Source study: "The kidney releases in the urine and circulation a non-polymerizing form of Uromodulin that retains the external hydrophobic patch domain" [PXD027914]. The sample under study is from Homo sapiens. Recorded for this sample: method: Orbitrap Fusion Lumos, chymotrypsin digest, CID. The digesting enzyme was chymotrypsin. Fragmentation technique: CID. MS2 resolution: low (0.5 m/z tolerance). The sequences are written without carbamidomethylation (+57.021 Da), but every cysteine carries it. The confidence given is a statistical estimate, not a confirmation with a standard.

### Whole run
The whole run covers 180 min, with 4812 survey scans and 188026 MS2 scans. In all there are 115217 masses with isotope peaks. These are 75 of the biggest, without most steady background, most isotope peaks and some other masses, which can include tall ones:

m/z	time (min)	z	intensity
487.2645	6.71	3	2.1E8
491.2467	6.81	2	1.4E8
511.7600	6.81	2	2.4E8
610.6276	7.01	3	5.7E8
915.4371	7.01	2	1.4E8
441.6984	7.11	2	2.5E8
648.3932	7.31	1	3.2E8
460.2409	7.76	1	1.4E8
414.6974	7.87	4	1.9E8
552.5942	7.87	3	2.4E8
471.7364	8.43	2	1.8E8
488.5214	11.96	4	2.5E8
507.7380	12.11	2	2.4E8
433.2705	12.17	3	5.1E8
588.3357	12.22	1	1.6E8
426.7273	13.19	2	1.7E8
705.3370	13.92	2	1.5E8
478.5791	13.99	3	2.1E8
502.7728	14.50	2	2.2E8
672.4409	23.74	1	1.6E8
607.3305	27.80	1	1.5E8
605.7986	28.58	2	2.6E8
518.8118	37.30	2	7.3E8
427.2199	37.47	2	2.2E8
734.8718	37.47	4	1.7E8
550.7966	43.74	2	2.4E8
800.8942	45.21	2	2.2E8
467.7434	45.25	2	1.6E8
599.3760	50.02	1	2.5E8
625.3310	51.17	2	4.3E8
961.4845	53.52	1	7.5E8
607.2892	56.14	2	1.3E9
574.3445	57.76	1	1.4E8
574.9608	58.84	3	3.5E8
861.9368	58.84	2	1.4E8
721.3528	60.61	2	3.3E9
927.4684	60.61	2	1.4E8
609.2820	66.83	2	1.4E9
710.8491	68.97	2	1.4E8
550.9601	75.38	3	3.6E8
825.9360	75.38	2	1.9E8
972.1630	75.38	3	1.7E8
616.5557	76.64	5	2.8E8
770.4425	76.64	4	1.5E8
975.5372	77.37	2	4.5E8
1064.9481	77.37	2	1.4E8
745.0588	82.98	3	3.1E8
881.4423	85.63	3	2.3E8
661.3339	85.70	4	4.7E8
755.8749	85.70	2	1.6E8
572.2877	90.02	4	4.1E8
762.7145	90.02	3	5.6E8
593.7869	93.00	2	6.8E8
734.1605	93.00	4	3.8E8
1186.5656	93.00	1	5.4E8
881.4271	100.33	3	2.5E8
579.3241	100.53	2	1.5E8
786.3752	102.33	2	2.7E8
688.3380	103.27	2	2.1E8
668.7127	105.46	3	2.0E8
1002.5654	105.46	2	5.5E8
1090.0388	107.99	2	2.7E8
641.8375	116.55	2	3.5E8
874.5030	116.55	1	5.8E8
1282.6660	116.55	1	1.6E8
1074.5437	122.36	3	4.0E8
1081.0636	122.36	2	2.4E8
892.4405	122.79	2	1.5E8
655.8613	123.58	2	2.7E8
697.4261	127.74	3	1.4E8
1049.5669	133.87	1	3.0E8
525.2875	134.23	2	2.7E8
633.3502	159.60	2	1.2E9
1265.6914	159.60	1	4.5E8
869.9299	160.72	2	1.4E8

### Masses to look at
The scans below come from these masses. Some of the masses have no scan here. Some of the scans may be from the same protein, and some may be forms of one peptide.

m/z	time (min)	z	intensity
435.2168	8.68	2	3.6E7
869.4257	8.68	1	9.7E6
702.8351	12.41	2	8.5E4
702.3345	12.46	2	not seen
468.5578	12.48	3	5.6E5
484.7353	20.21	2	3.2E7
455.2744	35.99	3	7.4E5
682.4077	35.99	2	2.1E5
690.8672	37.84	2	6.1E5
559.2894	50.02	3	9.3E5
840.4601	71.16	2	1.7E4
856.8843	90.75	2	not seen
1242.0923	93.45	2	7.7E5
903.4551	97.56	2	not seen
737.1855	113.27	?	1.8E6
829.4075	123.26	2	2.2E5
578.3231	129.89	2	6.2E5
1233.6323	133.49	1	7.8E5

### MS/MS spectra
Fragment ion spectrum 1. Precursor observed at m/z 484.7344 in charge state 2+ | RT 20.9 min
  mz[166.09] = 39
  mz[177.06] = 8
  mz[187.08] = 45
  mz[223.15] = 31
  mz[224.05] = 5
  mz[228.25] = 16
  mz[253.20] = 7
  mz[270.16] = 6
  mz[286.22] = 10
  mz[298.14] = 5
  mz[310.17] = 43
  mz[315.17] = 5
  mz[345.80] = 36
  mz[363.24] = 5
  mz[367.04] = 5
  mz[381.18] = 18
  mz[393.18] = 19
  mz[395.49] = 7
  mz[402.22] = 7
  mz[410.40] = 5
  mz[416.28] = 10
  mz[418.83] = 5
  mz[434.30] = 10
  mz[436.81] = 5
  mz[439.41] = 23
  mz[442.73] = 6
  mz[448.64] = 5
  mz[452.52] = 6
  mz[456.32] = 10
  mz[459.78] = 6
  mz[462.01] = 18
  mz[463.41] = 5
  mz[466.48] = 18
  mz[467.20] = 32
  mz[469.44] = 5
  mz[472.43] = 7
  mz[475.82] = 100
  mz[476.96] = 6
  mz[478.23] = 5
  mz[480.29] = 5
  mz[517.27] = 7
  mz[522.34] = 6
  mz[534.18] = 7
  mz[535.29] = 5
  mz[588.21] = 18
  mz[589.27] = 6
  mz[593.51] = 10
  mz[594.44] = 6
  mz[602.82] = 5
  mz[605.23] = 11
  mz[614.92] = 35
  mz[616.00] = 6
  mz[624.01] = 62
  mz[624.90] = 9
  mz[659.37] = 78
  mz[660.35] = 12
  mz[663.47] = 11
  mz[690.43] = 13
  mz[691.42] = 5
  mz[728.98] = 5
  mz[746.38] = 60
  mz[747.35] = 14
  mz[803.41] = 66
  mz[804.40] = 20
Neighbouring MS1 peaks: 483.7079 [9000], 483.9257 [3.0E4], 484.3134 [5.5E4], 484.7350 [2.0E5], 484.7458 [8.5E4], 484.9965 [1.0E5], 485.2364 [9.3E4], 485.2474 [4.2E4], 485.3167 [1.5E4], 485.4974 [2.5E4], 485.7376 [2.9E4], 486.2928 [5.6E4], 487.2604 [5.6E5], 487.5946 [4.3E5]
Likeliest peptide: unassigned

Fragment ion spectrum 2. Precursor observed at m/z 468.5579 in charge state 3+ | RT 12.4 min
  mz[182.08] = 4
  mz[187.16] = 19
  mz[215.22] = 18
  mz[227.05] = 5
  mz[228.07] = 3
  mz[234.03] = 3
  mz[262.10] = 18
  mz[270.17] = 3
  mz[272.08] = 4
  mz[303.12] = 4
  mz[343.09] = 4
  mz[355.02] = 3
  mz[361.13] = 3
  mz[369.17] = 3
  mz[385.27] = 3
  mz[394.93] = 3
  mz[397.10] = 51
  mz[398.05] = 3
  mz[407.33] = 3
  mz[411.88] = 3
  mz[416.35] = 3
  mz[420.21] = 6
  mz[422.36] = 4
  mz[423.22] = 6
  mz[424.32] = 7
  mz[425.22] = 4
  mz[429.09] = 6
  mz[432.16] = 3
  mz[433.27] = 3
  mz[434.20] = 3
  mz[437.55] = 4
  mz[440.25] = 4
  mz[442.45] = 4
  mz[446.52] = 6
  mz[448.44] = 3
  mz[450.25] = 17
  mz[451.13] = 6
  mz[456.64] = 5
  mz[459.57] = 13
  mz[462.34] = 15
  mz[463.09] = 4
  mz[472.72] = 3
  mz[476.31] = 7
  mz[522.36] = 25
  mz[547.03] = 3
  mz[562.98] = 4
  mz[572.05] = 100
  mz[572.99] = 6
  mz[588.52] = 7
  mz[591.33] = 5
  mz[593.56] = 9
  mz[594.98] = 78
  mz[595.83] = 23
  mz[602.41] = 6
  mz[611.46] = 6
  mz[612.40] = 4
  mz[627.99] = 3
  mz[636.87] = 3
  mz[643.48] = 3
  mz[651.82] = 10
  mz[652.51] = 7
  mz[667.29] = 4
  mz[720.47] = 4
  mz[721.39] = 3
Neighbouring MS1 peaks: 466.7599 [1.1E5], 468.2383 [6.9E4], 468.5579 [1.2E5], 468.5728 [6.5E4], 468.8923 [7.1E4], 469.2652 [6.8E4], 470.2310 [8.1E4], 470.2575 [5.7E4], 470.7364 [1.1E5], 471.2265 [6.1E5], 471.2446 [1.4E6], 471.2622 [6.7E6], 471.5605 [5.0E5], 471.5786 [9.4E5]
Likeliest peptide: TCVVSHEDSRTL, 0.99
Protein: Immunoglobulin delta heavy chain (P0DOX3) (or a close relative)
Fragment ions: 215.22 = y2-H2O; 262.10 = b2; 361.13 = b3; 476.31 = y4; 522.36 = y9²⁺; 572.05 = y10²⁺; 591.33 = y5; 651.82 = y11²⁺; 720.47 = y6

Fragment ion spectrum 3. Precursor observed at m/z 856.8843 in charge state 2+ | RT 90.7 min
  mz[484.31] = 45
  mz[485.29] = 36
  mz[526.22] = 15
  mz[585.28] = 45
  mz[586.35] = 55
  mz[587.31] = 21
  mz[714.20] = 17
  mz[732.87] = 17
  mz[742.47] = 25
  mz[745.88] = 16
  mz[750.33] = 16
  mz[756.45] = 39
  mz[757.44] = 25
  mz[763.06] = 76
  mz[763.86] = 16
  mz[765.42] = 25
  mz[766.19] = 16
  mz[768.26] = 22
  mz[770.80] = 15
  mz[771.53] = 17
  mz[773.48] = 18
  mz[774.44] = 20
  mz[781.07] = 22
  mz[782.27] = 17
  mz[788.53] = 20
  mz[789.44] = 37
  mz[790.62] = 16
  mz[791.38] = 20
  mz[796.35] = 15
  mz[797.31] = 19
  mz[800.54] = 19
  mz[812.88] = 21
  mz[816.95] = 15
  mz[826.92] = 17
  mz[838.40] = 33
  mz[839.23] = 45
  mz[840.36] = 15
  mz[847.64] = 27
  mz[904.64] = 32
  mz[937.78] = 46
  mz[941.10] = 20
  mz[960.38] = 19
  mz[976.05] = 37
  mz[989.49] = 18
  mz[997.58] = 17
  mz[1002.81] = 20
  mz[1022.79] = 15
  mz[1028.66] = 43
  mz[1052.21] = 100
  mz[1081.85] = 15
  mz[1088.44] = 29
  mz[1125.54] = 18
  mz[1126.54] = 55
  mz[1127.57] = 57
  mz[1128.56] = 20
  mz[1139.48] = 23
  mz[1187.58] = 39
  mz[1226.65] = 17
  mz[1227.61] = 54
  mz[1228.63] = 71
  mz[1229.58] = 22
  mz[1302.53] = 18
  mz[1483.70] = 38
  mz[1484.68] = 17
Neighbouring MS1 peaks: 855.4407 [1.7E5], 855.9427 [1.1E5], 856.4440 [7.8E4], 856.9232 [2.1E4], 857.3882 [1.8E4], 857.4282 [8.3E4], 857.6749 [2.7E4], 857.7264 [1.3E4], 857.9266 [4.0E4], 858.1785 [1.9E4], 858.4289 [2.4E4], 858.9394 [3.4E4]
Likeliest peptide: MWLEDQREVN(+0.98)TSGF, 0.50 / other, 0.50
Protein: Immunoglobulin delta heavy chain (P0DOX3) (or a close relative), if the peptide is right
Fragment ions: 526.22 = y5; 791.38 = y13²⁺; 1088.44 = b8; 1187.58 = b9; 1302.53 = b10

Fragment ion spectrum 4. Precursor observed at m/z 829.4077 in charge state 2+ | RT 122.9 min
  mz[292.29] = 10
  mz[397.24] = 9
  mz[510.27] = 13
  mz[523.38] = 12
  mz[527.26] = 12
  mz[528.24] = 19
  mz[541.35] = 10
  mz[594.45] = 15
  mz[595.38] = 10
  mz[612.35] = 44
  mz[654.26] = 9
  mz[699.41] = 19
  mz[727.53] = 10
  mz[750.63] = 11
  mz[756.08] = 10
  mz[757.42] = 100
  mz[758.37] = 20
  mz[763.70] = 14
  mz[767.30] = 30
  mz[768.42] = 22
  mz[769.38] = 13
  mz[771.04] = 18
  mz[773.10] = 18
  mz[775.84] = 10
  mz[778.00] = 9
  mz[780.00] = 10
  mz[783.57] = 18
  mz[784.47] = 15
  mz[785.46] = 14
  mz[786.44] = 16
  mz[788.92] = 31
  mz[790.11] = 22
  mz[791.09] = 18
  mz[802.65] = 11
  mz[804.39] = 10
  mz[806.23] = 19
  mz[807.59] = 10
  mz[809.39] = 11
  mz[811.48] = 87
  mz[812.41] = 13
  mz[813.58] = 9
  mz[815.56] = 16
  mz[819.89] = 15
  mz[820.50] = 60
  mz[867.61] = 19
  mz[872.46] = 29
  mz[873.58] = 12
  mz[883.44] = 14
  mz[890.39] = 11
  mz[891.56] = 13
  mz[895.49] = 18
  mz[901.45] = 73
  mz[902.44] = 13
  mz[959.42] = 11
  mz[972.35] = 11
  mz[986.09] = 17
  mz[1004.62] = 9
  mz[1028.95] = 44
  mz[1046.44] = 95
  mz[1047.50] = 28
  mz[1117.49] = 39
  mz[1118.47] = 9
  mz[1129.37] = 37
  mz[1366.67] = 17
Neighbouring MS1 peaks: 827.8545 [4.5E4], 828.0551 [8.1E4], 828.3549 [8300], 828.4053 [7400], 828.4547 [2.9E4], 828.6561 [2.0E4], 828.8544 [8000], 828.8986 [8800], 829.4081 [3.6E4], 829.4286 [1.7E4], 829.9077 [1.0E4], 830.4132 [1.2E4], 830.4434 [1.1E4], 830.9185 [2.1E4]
Likeliest peptide: SLNLLASSDPPEAASW, 0.90
Protein: Immunoglobulin delta heavy chain (P0DOX3) (or a close relative)
Fragment ions: 523.38 = b5-H2O; 541.35 = b5; 594.45 = b6-H2O; 612.35 = b6; 699.41 = b7; 757.42 = y7; 758.37 = y7 iso1; 786.44 = b8; 820.50 = precursor-H2O²⁺; 872.46 = y8; 873.58 = y8 iso1; 883.44 = b9-H2O; 901.45 = b9; 902.44 = b9 iso1; 959.42 = y9; 1046.44 = y10; 1047.50 = y10 iso1; 1117.49 = y11; 1118.47 = y11 iso1; 1366.67 = b14

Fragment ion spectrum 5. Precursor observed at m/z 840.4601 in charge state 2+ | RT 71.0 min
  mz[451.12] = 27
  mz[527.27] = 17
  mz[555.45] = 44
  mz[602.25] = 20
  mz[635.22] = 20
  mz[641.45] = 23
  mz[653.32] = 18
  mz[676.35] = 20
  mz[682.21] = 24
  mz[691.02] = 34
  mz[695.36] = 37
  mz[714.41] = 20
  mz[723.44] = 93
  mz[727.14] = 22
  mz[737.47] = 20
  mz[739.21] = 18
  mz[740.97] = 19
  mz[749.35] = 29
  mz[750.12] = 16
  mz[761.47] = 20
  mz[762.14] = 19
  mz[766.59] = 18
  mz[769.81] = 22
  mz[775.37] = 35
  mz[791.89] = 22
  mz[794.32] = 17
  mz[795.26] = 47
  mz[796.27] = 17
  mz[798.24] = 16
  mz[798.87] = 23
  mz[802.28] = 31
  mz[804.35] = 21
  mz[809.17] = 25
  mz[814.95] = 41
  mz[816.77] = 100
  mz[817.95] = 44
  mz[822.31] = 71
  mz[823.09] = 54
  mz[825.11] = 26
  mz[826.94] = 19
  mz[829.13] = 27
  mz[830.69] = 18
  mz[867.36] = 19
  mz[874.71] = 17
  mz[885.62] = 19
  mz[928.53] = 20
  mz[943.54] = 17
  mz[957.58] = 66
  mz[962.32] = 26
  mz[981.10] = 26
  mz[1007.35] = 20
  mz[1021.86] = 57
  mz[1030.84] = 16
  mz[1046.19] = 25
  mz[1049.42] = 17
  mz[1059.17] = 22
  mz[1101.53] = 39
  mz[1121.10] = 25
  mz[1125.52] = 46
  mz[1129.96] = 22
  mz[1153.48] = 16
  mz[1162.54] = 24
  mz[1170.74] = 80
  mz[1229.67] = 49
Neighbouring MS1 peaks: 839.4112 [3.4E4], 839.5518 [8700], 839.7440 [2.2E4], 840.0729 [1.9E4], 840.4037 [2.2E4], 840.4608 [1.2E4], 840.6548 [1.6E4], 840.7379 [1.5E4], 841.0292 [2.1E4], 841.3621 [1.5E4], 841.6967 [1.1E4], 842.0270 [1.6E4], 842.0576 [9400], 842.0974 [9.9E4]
Likeliest peptide: SVLRVPAPPSPQPATY, 0.90
Protein: Immunoglobulin delta heavy chain (P0DOX3) (or a close relative)
Fragment ions: 451.12 = y4; 527.27 = a5; 555.45 = b5; 635.22 = b6-NH3; 676.35 = y6; 691.02 = y13²⁺; 723.44 = b7; 957.58 = y9; 1101.53 = b11; 1125.52 = y11; 1229.67 = b12

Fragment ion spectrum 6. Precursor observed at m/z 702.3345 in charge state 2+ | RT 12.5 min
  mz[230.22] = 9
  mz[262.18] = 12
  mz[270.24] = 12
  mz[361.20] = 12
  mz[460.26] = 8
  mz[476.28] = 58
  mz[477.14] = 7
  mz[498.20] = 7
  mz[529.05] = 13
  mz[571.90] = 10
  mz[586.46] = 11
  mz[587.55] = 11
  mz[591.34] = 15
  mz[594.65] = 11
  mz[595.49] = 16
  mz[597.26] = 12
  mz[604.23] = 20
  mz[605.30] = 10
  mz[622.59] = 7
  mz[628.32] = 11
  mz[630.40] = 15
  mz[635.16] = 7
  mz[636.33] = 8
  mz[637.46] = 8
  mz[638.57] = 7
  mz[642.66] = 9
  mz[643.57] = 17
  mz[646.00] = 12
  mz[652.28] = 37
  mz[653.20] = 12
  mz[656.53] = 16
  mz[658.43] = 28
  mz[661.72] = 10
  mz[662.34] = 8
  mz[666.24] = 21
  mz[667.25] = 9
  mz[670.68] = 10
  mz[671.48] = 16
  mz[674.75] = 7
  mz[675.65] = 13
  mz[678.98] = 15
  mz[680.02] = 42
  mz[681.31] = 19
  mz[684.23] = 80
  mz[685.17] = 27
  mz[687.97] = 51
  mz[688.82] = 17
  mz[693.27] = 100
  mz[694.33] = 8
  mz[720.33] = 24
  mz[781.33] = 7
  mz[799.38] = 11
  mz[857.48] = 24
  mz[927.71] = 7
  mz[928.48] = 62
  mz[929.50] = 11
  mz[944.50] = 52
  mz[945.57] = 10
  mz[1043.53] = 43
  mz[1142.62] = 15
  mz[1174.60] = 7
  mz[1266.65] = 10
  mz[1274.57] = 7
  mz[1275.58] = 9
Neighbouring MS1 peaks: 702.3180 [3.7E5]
Same neutral mass as scan 2, in a different charge state and at about the same time. Recurring here: scan 2's b2, b3, y4, y5, y6, y10²⁺ and y11²⁺.
Likeliest peptide: TCVVSHEDSRTL, 0.99
Protein: Immunoglobulin delta heavy chain (P0DOX3) (or a close relative)
Fragment ions: 262.18 = b2; 361.20 = b3; 460.26 = b4; 476.28 = y4; 477.14 = y4 iso1; 571.90 = y10²⁺; 586.46 = b10²⁺; 591.34 = y5; 652.28 = y11²⁺; 666.24 = b6-H2O; 667.25 = b6-H2O iso1; 684.23 = b6; 685.17 = b6 iso1; 693.27 = precursor-H2O²⁺; 720.33 = y6; 857.48 = y7; 928.48 = b8; 929.50 = b8 iso1; 944.50 = y8; 945.57 = y8 iso1; 1043.53 = y9; 1142.62 = y10

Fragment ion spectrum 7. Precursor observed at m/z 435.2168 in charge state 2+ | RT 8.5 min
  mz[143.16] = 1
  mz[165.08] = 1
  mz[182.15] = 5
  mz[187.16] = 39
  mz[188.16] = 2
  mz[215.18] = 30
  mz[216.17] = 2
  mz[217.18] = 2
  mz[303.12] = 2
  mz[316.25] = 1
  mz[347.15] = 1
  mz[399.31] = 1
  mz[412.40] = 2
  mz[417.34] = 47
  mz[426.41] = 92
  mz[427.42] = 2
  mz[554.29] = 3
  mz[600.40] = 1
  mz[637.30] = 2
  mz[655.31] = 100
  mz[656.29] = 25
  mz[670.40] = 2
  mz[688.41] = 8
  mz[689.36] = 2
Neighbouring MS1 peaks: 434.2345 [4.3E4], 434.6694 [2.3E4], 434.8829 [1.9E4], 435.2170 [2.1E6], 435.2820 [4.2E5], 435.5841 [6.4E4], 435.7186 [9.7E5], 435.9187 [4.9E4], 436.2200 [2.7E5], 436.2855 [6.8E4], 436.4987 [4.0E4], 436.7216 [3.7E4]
Likeliest peptide: TLTKDEY, 0.99
Fragment ions: 182.15 = y1; 187.16 = a2; 215.18 = b2; 426.41 = precursor-H2O²⁺; 554.29 = y4; 655.31 = y5; 656.29 = y5 iso1; 670.40 = b6-H2O; 688.41 = b6; 689.36 = b6 iso1

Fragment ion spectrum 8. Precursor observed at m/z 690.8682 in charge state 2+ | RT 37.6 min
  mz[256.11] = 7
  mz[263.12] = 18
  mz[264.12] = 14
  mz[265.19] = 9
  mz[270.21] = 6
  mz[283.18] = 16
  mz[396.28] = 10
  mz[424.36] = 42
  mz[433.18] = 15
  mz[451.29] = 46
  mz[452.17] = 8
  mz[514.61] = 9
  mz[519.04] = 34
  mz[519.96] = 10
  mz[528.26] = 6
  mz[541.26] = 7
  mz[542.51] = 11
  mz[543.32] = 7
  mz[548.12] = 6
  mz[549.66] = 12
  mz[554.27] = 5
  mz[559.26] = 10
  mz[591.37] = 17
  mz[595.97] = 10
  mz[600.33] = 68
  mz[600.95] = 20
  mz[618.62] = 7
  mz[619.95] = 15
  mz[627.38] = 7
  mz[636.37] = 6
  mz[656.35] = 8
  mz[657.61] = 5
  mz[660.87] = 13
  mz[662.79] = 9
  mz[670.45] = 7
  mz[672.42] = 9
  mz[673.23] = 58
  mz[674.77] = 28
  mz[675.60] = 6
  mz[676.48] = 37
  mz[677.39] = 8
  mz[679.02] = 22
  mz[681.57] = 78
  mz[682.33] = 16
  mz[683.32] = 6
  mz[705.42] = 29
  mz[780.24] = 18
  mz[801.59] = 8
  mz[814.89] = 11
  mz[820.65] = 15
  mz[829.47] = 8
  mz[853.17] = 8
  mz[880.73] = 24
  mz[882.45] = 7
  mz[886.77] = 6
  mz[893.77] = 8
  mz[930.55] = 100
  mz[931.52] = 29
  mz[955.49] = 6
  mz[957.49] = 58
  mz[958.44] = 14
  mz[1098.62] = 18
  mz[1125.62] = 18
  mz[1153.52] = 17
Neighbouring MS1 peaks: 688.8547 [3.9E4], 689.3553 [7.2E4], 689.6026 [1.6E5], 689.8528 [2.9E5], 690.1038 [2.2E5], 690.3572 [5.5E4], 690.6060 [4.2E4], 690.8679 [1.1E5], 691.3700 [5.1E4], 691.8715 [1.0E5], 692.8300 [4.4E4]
Relative to scan 5, this peptide measures about 299.18 Da lighter. The peaks in common include scan 5's y4, y6, y9 and y11. Moved by the same mass: scan 5's b5 to 256.11 (b2 here), b7 to 424.36 (b4 here), b12 to 930.55 (b9 here).
Likeliest peptide: RVPAPPSPQPATY, 0.99
Protein: Immunoglobulin delta heavy chain (P0DOX3) (or a close relative)
Fragment ions: 256.11 = b2; 283.18 = y2; 396.28 = a4; 424.36 = b4; 433.18 = y4-H2O; 451.29 = y4; 452.17 = y4 iso1; 600.33 = b12²⁺ or b6-H2O; 676.48 = y6; 677.39 = y6 iso1; 681.57 = precursor-H2O²⁺; 705.42 = b7; 930.55 = b9; 931.52 = b9 iso1; 957.49 = y9; 958.44 = y9 iso1; 1098.62 = b11; 1125.62 = y11

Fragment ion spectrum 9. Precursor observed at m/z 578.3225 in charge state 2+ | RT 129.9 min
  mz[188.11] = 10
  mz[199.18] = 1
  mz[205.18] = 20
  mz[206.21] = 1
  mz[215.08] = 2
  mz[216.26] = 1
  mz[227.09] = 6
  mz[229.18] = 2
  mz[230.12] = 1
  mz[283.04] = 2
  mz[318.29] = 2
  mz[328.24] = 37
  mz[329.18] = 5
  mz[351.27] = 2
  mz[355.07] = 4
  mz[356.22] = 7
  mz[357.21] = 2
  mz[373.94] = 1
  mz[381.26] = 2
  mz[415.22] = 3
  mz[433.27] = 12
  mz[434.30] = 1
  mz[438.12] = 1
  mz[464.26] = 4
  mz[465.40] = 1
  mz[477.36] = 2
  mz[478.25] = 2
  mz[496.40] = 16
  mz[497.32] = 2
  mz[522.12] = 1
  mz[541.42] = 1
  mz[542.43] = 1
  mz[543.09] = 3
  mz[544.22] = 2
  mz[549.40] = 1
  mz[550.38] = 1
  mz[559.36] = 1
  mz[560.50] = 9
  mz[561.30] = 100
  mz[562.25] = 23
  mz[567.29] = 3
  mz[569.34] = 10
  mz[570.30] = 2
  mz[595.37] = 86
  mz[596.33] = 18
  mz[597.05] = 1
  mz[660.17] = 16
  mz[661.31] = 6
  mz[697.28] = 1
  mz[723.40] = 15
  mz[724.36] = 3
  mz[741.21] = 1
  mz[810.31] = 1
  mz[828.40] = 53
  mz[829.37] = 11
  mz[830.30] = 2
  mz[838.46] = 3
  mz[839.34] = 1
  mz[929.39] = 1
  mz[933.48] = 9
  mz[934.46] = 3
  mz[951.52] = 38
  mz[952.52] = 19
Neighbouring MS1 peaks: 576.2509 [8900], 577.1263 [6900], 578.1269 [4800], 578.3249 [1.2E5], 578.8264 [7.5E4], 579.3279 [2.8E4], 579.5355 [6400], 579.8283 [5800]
Likeliest peptide: LLTPAVQDLW, 0.99
Protein: Immunoglobulin delta heavy chain (P0DOX3) (or a close relative)
Fragment ions: 205.18 = y1; 227.09 = b2; 318.29 = y2; 328.24 = b3; 415.22 = y3-H2O; 433.27 = y3; 434.30 = y3 iso1; 496.40 = b5; 497.32 = b5 iso1; 561.30 = y4; 562.25 = y4 iso1; 567.29 = a6; 569.34 = precursor-H2O²⁺; 595.37 = b6; 596.33 = b6 iso1; 660.17 = y5; 661.31 = y5 iso1; 723.40 = b7; 724.36 = b7 iso1; 828.40 = y7; 829.37 = y7 iso1; 838.46 = b8; 839.34 = b8 iso1; 933.48 = b9-H2O; 951.52 = b9; 952.52 = b9 iso1

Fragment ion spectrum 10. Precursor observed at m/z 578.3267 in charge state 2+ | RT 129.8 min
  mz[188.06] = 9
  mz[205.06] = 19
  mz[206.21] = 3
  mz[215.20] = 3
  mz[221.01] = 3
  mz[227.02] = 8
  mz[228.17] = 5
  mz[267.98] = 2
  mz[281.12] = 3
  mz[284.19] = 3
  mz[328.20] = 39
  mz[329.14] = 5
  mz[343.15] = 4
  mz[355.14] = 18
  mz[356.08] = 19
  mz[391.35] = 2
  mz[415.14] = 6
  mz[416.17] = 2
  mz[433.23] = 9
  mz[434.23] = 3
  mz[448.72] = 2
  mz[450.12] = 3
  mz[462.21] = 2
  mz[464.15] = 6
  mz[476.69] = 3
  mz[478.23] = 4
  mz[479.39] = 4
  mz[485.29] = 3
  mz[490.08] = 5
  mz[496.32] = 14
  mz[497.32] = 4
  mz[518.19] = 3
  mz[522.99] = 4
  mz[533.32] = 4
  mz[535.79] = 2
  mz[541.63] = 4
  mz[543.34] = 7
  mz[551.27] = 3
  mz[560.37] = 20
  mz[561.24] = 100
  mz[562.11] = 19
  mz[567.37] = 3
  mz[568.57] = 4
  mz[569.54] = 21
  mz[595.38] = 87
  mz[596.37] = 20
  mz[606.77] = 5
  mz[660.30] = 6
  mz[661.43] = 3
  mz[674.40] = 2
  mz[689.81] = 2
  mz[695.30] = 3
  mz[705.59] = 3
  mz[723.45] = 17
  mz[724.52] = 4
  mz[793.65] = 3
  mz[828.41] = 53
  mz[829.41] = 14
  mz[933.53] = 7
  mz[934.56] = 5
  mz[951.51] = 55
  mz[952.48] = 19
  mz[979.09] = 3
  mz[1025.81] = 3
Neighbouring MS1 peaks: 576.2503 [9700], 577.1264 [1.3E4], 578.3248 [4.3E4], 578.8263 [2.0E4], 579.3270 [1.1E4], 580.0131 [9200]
Same precursor as scan 9 and at about the same time. Recurring here: that scan's b6, b7, b9, y1, y3, y4, y5 and y7.
Likeliest peptide: LLTPAVQDLW, 0.99
Protein: Immunoglobulin delta heavy chain (P0DOX3) (or a close relative)
Fragment ions: 188.06 = y1-NH3; 205.06 = y1; 328.20 = b3; 415.14 = y3-H2O; 433.23 = y3; 434.23 = y3 iso1; 478.23 = b5-H2O; 496.32 = b5; 497.32 = b5 iso1; 561.24 = y4; 562.11 = y4 iso1; 567.37 = a6; 569.54 = precursor-H2O²⁺; 595.38 = b6; 596.37 = b6 iso1; 660.30 = y5; 661.43 = y5 iso1; 723.45 = b7; 724.52 = b7 iso1; 828.41 = y7; 829.41 = y7 iso1; 933.53 = b9-H2O; 951.51 = b9; 952.48 = b9 iso1

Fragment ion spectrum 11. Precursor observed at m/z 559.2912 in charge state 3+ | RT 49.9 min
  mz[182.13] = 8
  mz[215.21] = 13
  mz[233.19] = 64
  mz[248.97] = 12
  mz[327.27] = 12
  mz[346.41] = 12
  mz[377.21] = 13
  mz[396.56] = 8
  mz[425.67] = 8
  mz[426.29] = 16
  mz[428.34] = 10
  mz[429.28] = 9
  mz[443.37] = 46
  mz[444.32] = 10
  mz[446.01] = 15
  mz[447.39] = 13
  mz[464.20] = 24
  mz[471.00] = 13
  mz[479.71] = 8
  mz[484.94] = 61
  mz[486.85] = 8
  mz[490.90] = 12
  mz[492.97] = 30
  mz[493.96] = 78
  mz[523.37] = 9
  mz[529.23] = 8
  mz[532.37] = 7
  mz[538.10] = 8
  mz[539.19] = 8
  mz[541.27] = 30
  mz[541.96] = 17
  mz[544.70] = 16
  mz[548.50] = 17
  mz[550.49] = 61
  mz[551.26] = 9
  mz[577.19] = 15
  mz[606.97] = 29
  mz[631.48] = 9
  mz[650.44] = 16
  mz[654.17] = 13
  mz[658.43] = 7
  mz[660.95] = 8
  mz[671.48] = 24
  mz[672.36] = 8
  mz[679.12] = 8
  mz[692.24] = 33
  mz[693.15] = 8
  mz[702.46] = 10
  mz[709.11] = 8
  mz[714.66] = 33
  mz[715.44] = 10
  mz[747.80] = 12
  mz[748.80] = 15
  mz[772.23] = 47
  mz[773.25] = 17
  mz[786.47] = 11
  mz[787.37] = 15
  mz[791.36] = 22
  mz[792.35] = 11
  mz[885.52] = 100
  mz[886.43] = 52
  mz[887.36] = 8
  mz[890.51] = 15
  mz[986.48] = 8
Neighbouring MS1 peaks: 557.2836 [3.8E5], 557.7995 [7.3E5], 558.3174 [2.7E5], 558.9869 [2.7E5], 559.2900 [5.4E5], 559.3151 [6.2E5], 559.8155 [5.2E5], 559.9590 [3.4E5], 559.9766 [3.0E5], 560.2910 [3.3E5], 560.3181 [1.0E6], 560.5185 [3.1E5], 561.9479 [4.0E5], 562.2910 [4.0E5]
Likeliest peptide: TPKVTCVVVDISKDD, 0.99
Fragment ions: 182.13 = b2-NH3; 248.97 = y2; 327.27 = b3; 377.21 = y3; 426.29 = b4; 443.37 = b8²⁺; 446.01 = y8²⁺; 464.20 = y4; 492.97 = b9²⁺; 541.27 = b10-H2O²⁺; 550.49 = b10²⁺; 577.19 = y5; 606.97 = b11²⁺; 650.44 = b12²⁺; 692.24 = y6; 693.15 = y6 iso1; 714.66 = b13²⁺; 772.23 = b14²⁺; 786.47 = b7; 791.36 = y7; 792.35 = y7 iso1; 885.52 = b8; 886.43 = b8 iso1; 890.51 = y8

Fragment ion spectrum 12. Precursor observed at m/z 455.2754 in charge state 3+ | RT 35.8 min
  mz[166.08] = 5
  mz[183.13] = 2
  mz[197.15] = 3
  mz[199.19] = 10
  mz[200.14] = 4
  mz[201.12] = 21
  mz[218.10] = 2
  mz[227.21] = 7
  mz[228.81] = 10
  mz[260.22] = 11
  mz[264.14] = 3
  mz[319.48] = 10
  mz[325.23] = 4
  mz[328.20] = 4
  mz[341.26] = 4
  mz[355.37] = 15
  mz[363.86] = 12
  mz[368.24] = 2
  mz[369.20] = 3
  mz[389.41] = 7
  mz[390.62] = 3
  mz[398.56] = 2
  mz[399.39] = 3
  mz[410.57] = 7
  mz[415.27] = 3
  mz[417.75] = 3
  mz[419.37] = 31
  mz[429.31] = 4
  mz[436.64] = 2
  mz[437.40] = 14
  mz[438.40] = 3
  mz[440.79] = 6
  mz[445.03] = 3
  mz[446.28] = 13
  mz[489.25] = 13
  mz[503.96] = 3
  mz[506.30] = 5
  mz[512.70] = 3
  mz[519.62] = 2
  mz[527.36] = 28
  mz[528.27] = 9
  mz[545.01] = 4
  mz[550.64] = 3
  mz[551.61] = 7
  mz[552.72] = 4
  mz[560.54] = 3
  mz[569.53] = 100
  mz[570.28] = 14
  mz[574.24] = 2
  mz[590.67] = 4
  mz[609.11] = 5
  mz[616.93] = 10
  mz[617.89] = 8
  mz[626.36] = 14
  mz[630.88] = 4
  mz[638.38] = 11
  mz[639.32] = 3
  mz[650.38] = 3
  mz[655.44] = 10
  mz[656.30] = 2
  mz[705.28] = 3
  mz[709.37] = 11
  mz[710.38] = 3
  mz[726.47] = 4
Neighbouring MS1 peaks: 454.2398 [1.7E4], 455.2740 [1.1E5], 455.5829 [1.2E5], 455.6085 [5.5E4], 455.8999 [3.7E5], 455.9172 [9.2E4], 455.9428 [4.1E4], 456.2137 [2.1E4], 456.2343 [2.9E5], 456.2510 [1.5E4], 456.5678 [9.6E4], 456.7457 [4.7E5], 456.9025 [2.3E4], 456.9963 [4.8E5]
Likeliest peptide: ALREPAAQAPVKL, 0.99
Protein: Immunoglobulin delta heavy chain (P0DOX3) (or a close relative)
Fragment ions: 228.81 = y4²⁺; 260.22 = y2; 328.20 = y6²⁺; 355.37 = b7²⁺; 363.86 = y7²⁺; 399.39 = y8²⁺; 419.37 = b8²⁺; 527.36 = y5; 528.27 = y5 iso1; 616.93 = b12²⁺; 638.38 = b6; 639.32 = b6 iso1; 655.44 = y6; 656.30 = y6 iso1; 709.37 = b7; 710.38 = b7 iso1; 726.47 = y7

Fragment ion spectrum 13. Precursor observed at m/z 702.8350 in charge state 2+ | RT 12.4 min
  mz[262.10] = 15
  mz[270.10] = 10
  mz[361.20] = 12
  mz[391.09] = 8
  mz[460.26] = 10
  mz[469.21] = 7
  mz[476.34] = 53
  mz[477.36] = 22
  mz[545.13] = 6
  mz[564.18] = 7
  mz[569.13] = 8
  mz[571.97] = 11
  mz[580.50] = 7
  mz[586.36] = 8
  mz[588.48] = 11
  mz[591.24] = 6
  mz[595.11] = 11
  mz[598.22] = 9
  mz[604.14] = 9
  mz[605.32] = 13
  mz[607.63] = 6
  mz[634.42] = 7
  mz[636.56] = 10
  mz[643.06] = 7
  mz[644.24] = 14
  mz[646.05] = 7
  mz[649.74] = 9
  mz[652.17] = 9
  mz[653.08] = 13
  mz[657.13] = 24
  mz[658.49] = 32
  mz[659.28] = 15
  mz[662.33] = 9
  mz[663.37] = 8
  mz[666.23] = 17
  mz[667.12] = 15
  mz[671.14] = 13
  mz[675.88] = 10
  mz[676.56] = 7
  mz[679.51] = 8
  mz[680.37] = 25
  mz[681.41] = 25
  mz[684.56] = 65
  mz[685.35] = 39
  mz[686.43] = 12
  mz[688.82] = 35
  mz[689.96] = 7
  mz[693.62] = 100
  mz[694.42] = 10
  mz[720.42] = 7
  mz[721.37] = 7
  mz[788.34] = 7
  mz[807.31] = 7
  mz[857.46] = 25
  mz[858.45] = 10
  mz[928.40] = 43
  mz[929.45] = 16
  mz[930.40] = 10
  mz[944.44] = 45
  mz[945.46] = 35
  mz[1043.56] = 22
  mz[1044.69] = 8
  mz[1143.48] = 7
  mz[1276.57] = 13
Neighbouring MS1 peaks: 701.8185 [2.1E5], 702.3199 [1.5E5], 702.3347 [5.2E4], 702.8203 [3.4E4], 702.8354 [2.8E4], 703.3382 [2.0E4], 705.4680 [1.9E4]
Likeliest peptide: TCVVSHEDSRTL with an M+1 precursor, 0.99
Protein: Immunoglobulin delta heavy chain (P0DOX3) (or a close relative)
Fragment ions: 262.10 = b2; 361.20 = b3; 460.26 = b4; 476.34 = y4; 477.36 = y4 iso1; 571.97 = y10²⁺; 586.36 = b10²⁺; 591.24 = y5; 693.62 = precursor-H2O²⁺; 720.42 = y6; 857.46 = y7; 858.45 = y7 iso1; 928.40 = b8; 929.45 = b8 iso1; 944.44 = y8; 1043.56 = y9; 1044.69 = y9 iso1; 1143.48 = a10

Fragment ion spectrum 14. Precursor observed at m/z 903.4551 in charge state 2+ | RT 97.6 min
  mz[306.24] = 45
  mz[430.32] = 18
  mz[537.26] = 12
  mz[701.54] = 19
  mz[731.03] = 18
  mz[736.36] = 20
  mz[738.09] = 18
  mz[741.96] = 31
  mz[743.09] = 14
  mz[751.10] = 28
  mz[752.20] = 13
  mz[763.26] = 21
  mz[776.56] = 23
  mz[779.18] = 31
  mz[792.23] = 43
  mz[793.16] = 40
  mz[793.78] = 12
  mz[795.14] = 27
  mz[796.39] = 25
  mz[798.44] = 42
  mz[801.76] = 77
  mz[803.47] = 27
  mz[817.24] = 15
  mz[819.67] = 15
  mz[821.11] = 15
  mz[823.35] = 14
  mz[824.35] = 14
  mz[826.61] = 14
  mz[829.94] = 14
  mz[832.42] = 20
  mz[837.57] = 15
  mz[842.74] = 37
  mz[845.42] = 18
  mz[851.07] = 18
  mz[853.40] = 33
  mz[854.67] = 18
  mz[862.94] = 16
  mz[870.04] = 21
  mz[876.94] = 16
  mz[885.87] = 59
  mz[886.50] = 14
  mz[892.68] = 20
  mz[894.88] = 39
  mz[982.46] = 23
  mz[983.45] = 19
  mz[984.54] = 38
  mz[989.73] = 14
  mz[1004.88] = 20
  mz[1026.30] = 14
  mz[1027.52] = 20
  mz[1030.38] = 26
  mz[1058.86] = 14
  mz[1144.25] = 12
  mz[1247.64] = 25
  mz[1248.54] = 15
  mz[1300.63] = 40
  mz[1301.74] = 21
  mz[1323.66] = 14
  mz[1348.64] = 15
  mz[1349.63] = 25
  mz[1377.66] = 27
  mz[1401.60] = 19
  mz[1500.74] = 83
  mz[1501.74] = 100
Likeliest peptide: ACLITGYHPTSVTVTW, 0.90
Protein: Immunoglobulin delta heavy chain (P0DOX3) (or a close relative)
Fragment ions: 306.24 = y2; 430.32 = a4; 701.54 = b13²⁺; 779.18 = b7; 801.76 = b15²⁺; 894.88 = precursor-H2O²⁺; 1027.52 = y9; 1247.64 = y11; 1248.54 = y11 iso1; 1300.63 = b12; 1301.74 = b12 iso1; 1348.64 = y12; 1401.60 = b13; 1500.74 = b14

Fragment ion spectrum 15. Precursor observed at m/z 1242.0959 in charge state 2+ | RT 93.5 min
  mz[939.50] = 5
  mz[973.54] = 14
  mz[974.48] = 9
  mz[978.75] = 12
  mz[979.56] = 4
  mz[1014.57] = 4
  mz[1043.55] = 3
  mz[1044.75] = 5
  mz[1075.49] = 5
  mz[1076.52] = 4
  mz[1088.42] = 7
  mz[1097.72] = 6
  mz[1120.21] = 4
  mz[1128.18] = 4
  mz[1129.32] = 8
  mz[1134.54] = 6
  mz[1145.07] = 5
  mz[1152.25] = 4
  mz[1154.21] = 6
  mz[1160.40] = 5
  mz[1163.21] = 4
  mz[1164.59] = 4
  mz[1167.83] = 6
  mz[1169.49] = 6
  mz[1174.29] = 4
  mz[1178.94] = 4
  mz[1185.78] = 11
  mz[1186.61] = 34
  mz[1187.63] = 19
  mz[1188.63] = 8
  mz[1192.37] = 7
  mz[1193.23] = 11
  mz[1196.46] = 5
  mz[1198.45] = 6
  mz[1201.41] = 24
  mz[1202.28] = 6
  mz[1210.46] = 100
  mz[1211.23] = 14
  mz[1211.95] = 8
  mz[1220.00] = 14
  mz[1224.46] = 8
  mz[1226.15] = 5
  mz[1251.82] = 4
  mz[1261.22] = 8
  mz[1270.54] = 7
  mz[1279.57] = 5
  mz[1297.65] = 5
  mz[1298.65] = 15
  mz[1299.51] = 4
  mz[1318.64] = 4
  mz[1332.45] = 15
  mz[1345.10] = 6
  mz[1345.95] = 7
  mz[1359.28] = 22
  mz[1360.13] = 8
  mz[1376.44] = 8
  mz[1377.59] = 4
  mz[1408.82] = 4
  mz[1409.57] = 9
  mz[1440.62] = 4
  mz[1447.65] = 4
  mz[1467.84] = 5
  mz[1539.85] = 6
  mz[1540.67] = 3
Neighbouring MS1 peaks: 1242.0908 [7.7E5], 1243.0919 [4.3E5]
Likeliest peptide: unidentified

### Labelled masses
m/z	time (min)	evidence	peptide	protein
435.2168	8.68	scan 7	TLTKDEY	-
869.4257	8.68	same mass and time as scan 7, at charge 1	TLTKDEY	-
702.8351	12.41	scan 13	TCVVSHEDSRTL with an M+1 precursor	Immunoglobulin delta heavy chain (P0DOX3) (or a close relative)
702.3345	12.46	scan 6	TCVVSHEDSRTL	Immunoglobulin delta heavy chain (P0DOX3) (or a close relative)
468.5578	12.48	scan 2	TCVVSHEDSRTL	Immunoglobulin delta heavy chain (P0DOX3) (or a close relative)
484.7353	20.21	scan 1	unknown	-
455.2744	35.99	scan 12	ALREPAAQAPVKL	Immunoglobulin delta heavy chain (P0DOX3) (or a close relative)
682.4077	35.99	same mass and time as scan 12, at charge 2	ALREPAAQAPVKL	Immunoglobulin delta heavy chain (P0DOX3) (or a close relative)
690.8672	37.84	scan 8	RVPAPPSPQPATY	Immunoglobulin delta heavy chain (P0DOX3) (or a close relative)
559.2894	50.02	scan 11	TPKVTCVVVDISKDD	-
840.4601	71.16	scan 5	SVLRVPAPPSPQPATY	Immunoglobulin delta heavy chain (P0DOX3) (or a close relative)
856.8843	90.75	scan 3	MWLEDQREVN(+0.98)TSGF (uncertain)	Immunoglobulin delta heavy chain (P0DOX3) (or a close relative), if the peptide is right
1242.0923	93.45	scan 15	unknown	-
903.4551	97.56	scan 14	ACLITGYHPTSVTVTW	Immunoglobulin delta heavy chain (P0DOX3) (or a close relative)
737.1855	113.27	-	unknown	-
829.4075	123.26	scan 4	SLNLLASSDPPEAASW	Immunoglobulin delta heavy chain (P0DOX3) (or a close relative)
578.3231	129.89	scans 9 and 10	LLTPAVQDLW	Immunoglobulin delta heavy chain (P0DOX3) (or a close relative)
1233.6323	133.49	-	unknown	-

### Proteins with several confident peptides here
- Scans 2, 4, 5, 6, 8, 9, 10, 12, 13 and 14: 7 peptides of Immunoglobulin delta heavy chain (P0DOX3). These scans cover residues 156-171, 301-310, 392-420 and 467-494 of its 512 residues. Each could also come from a close relative. Scan 3 may belong here too.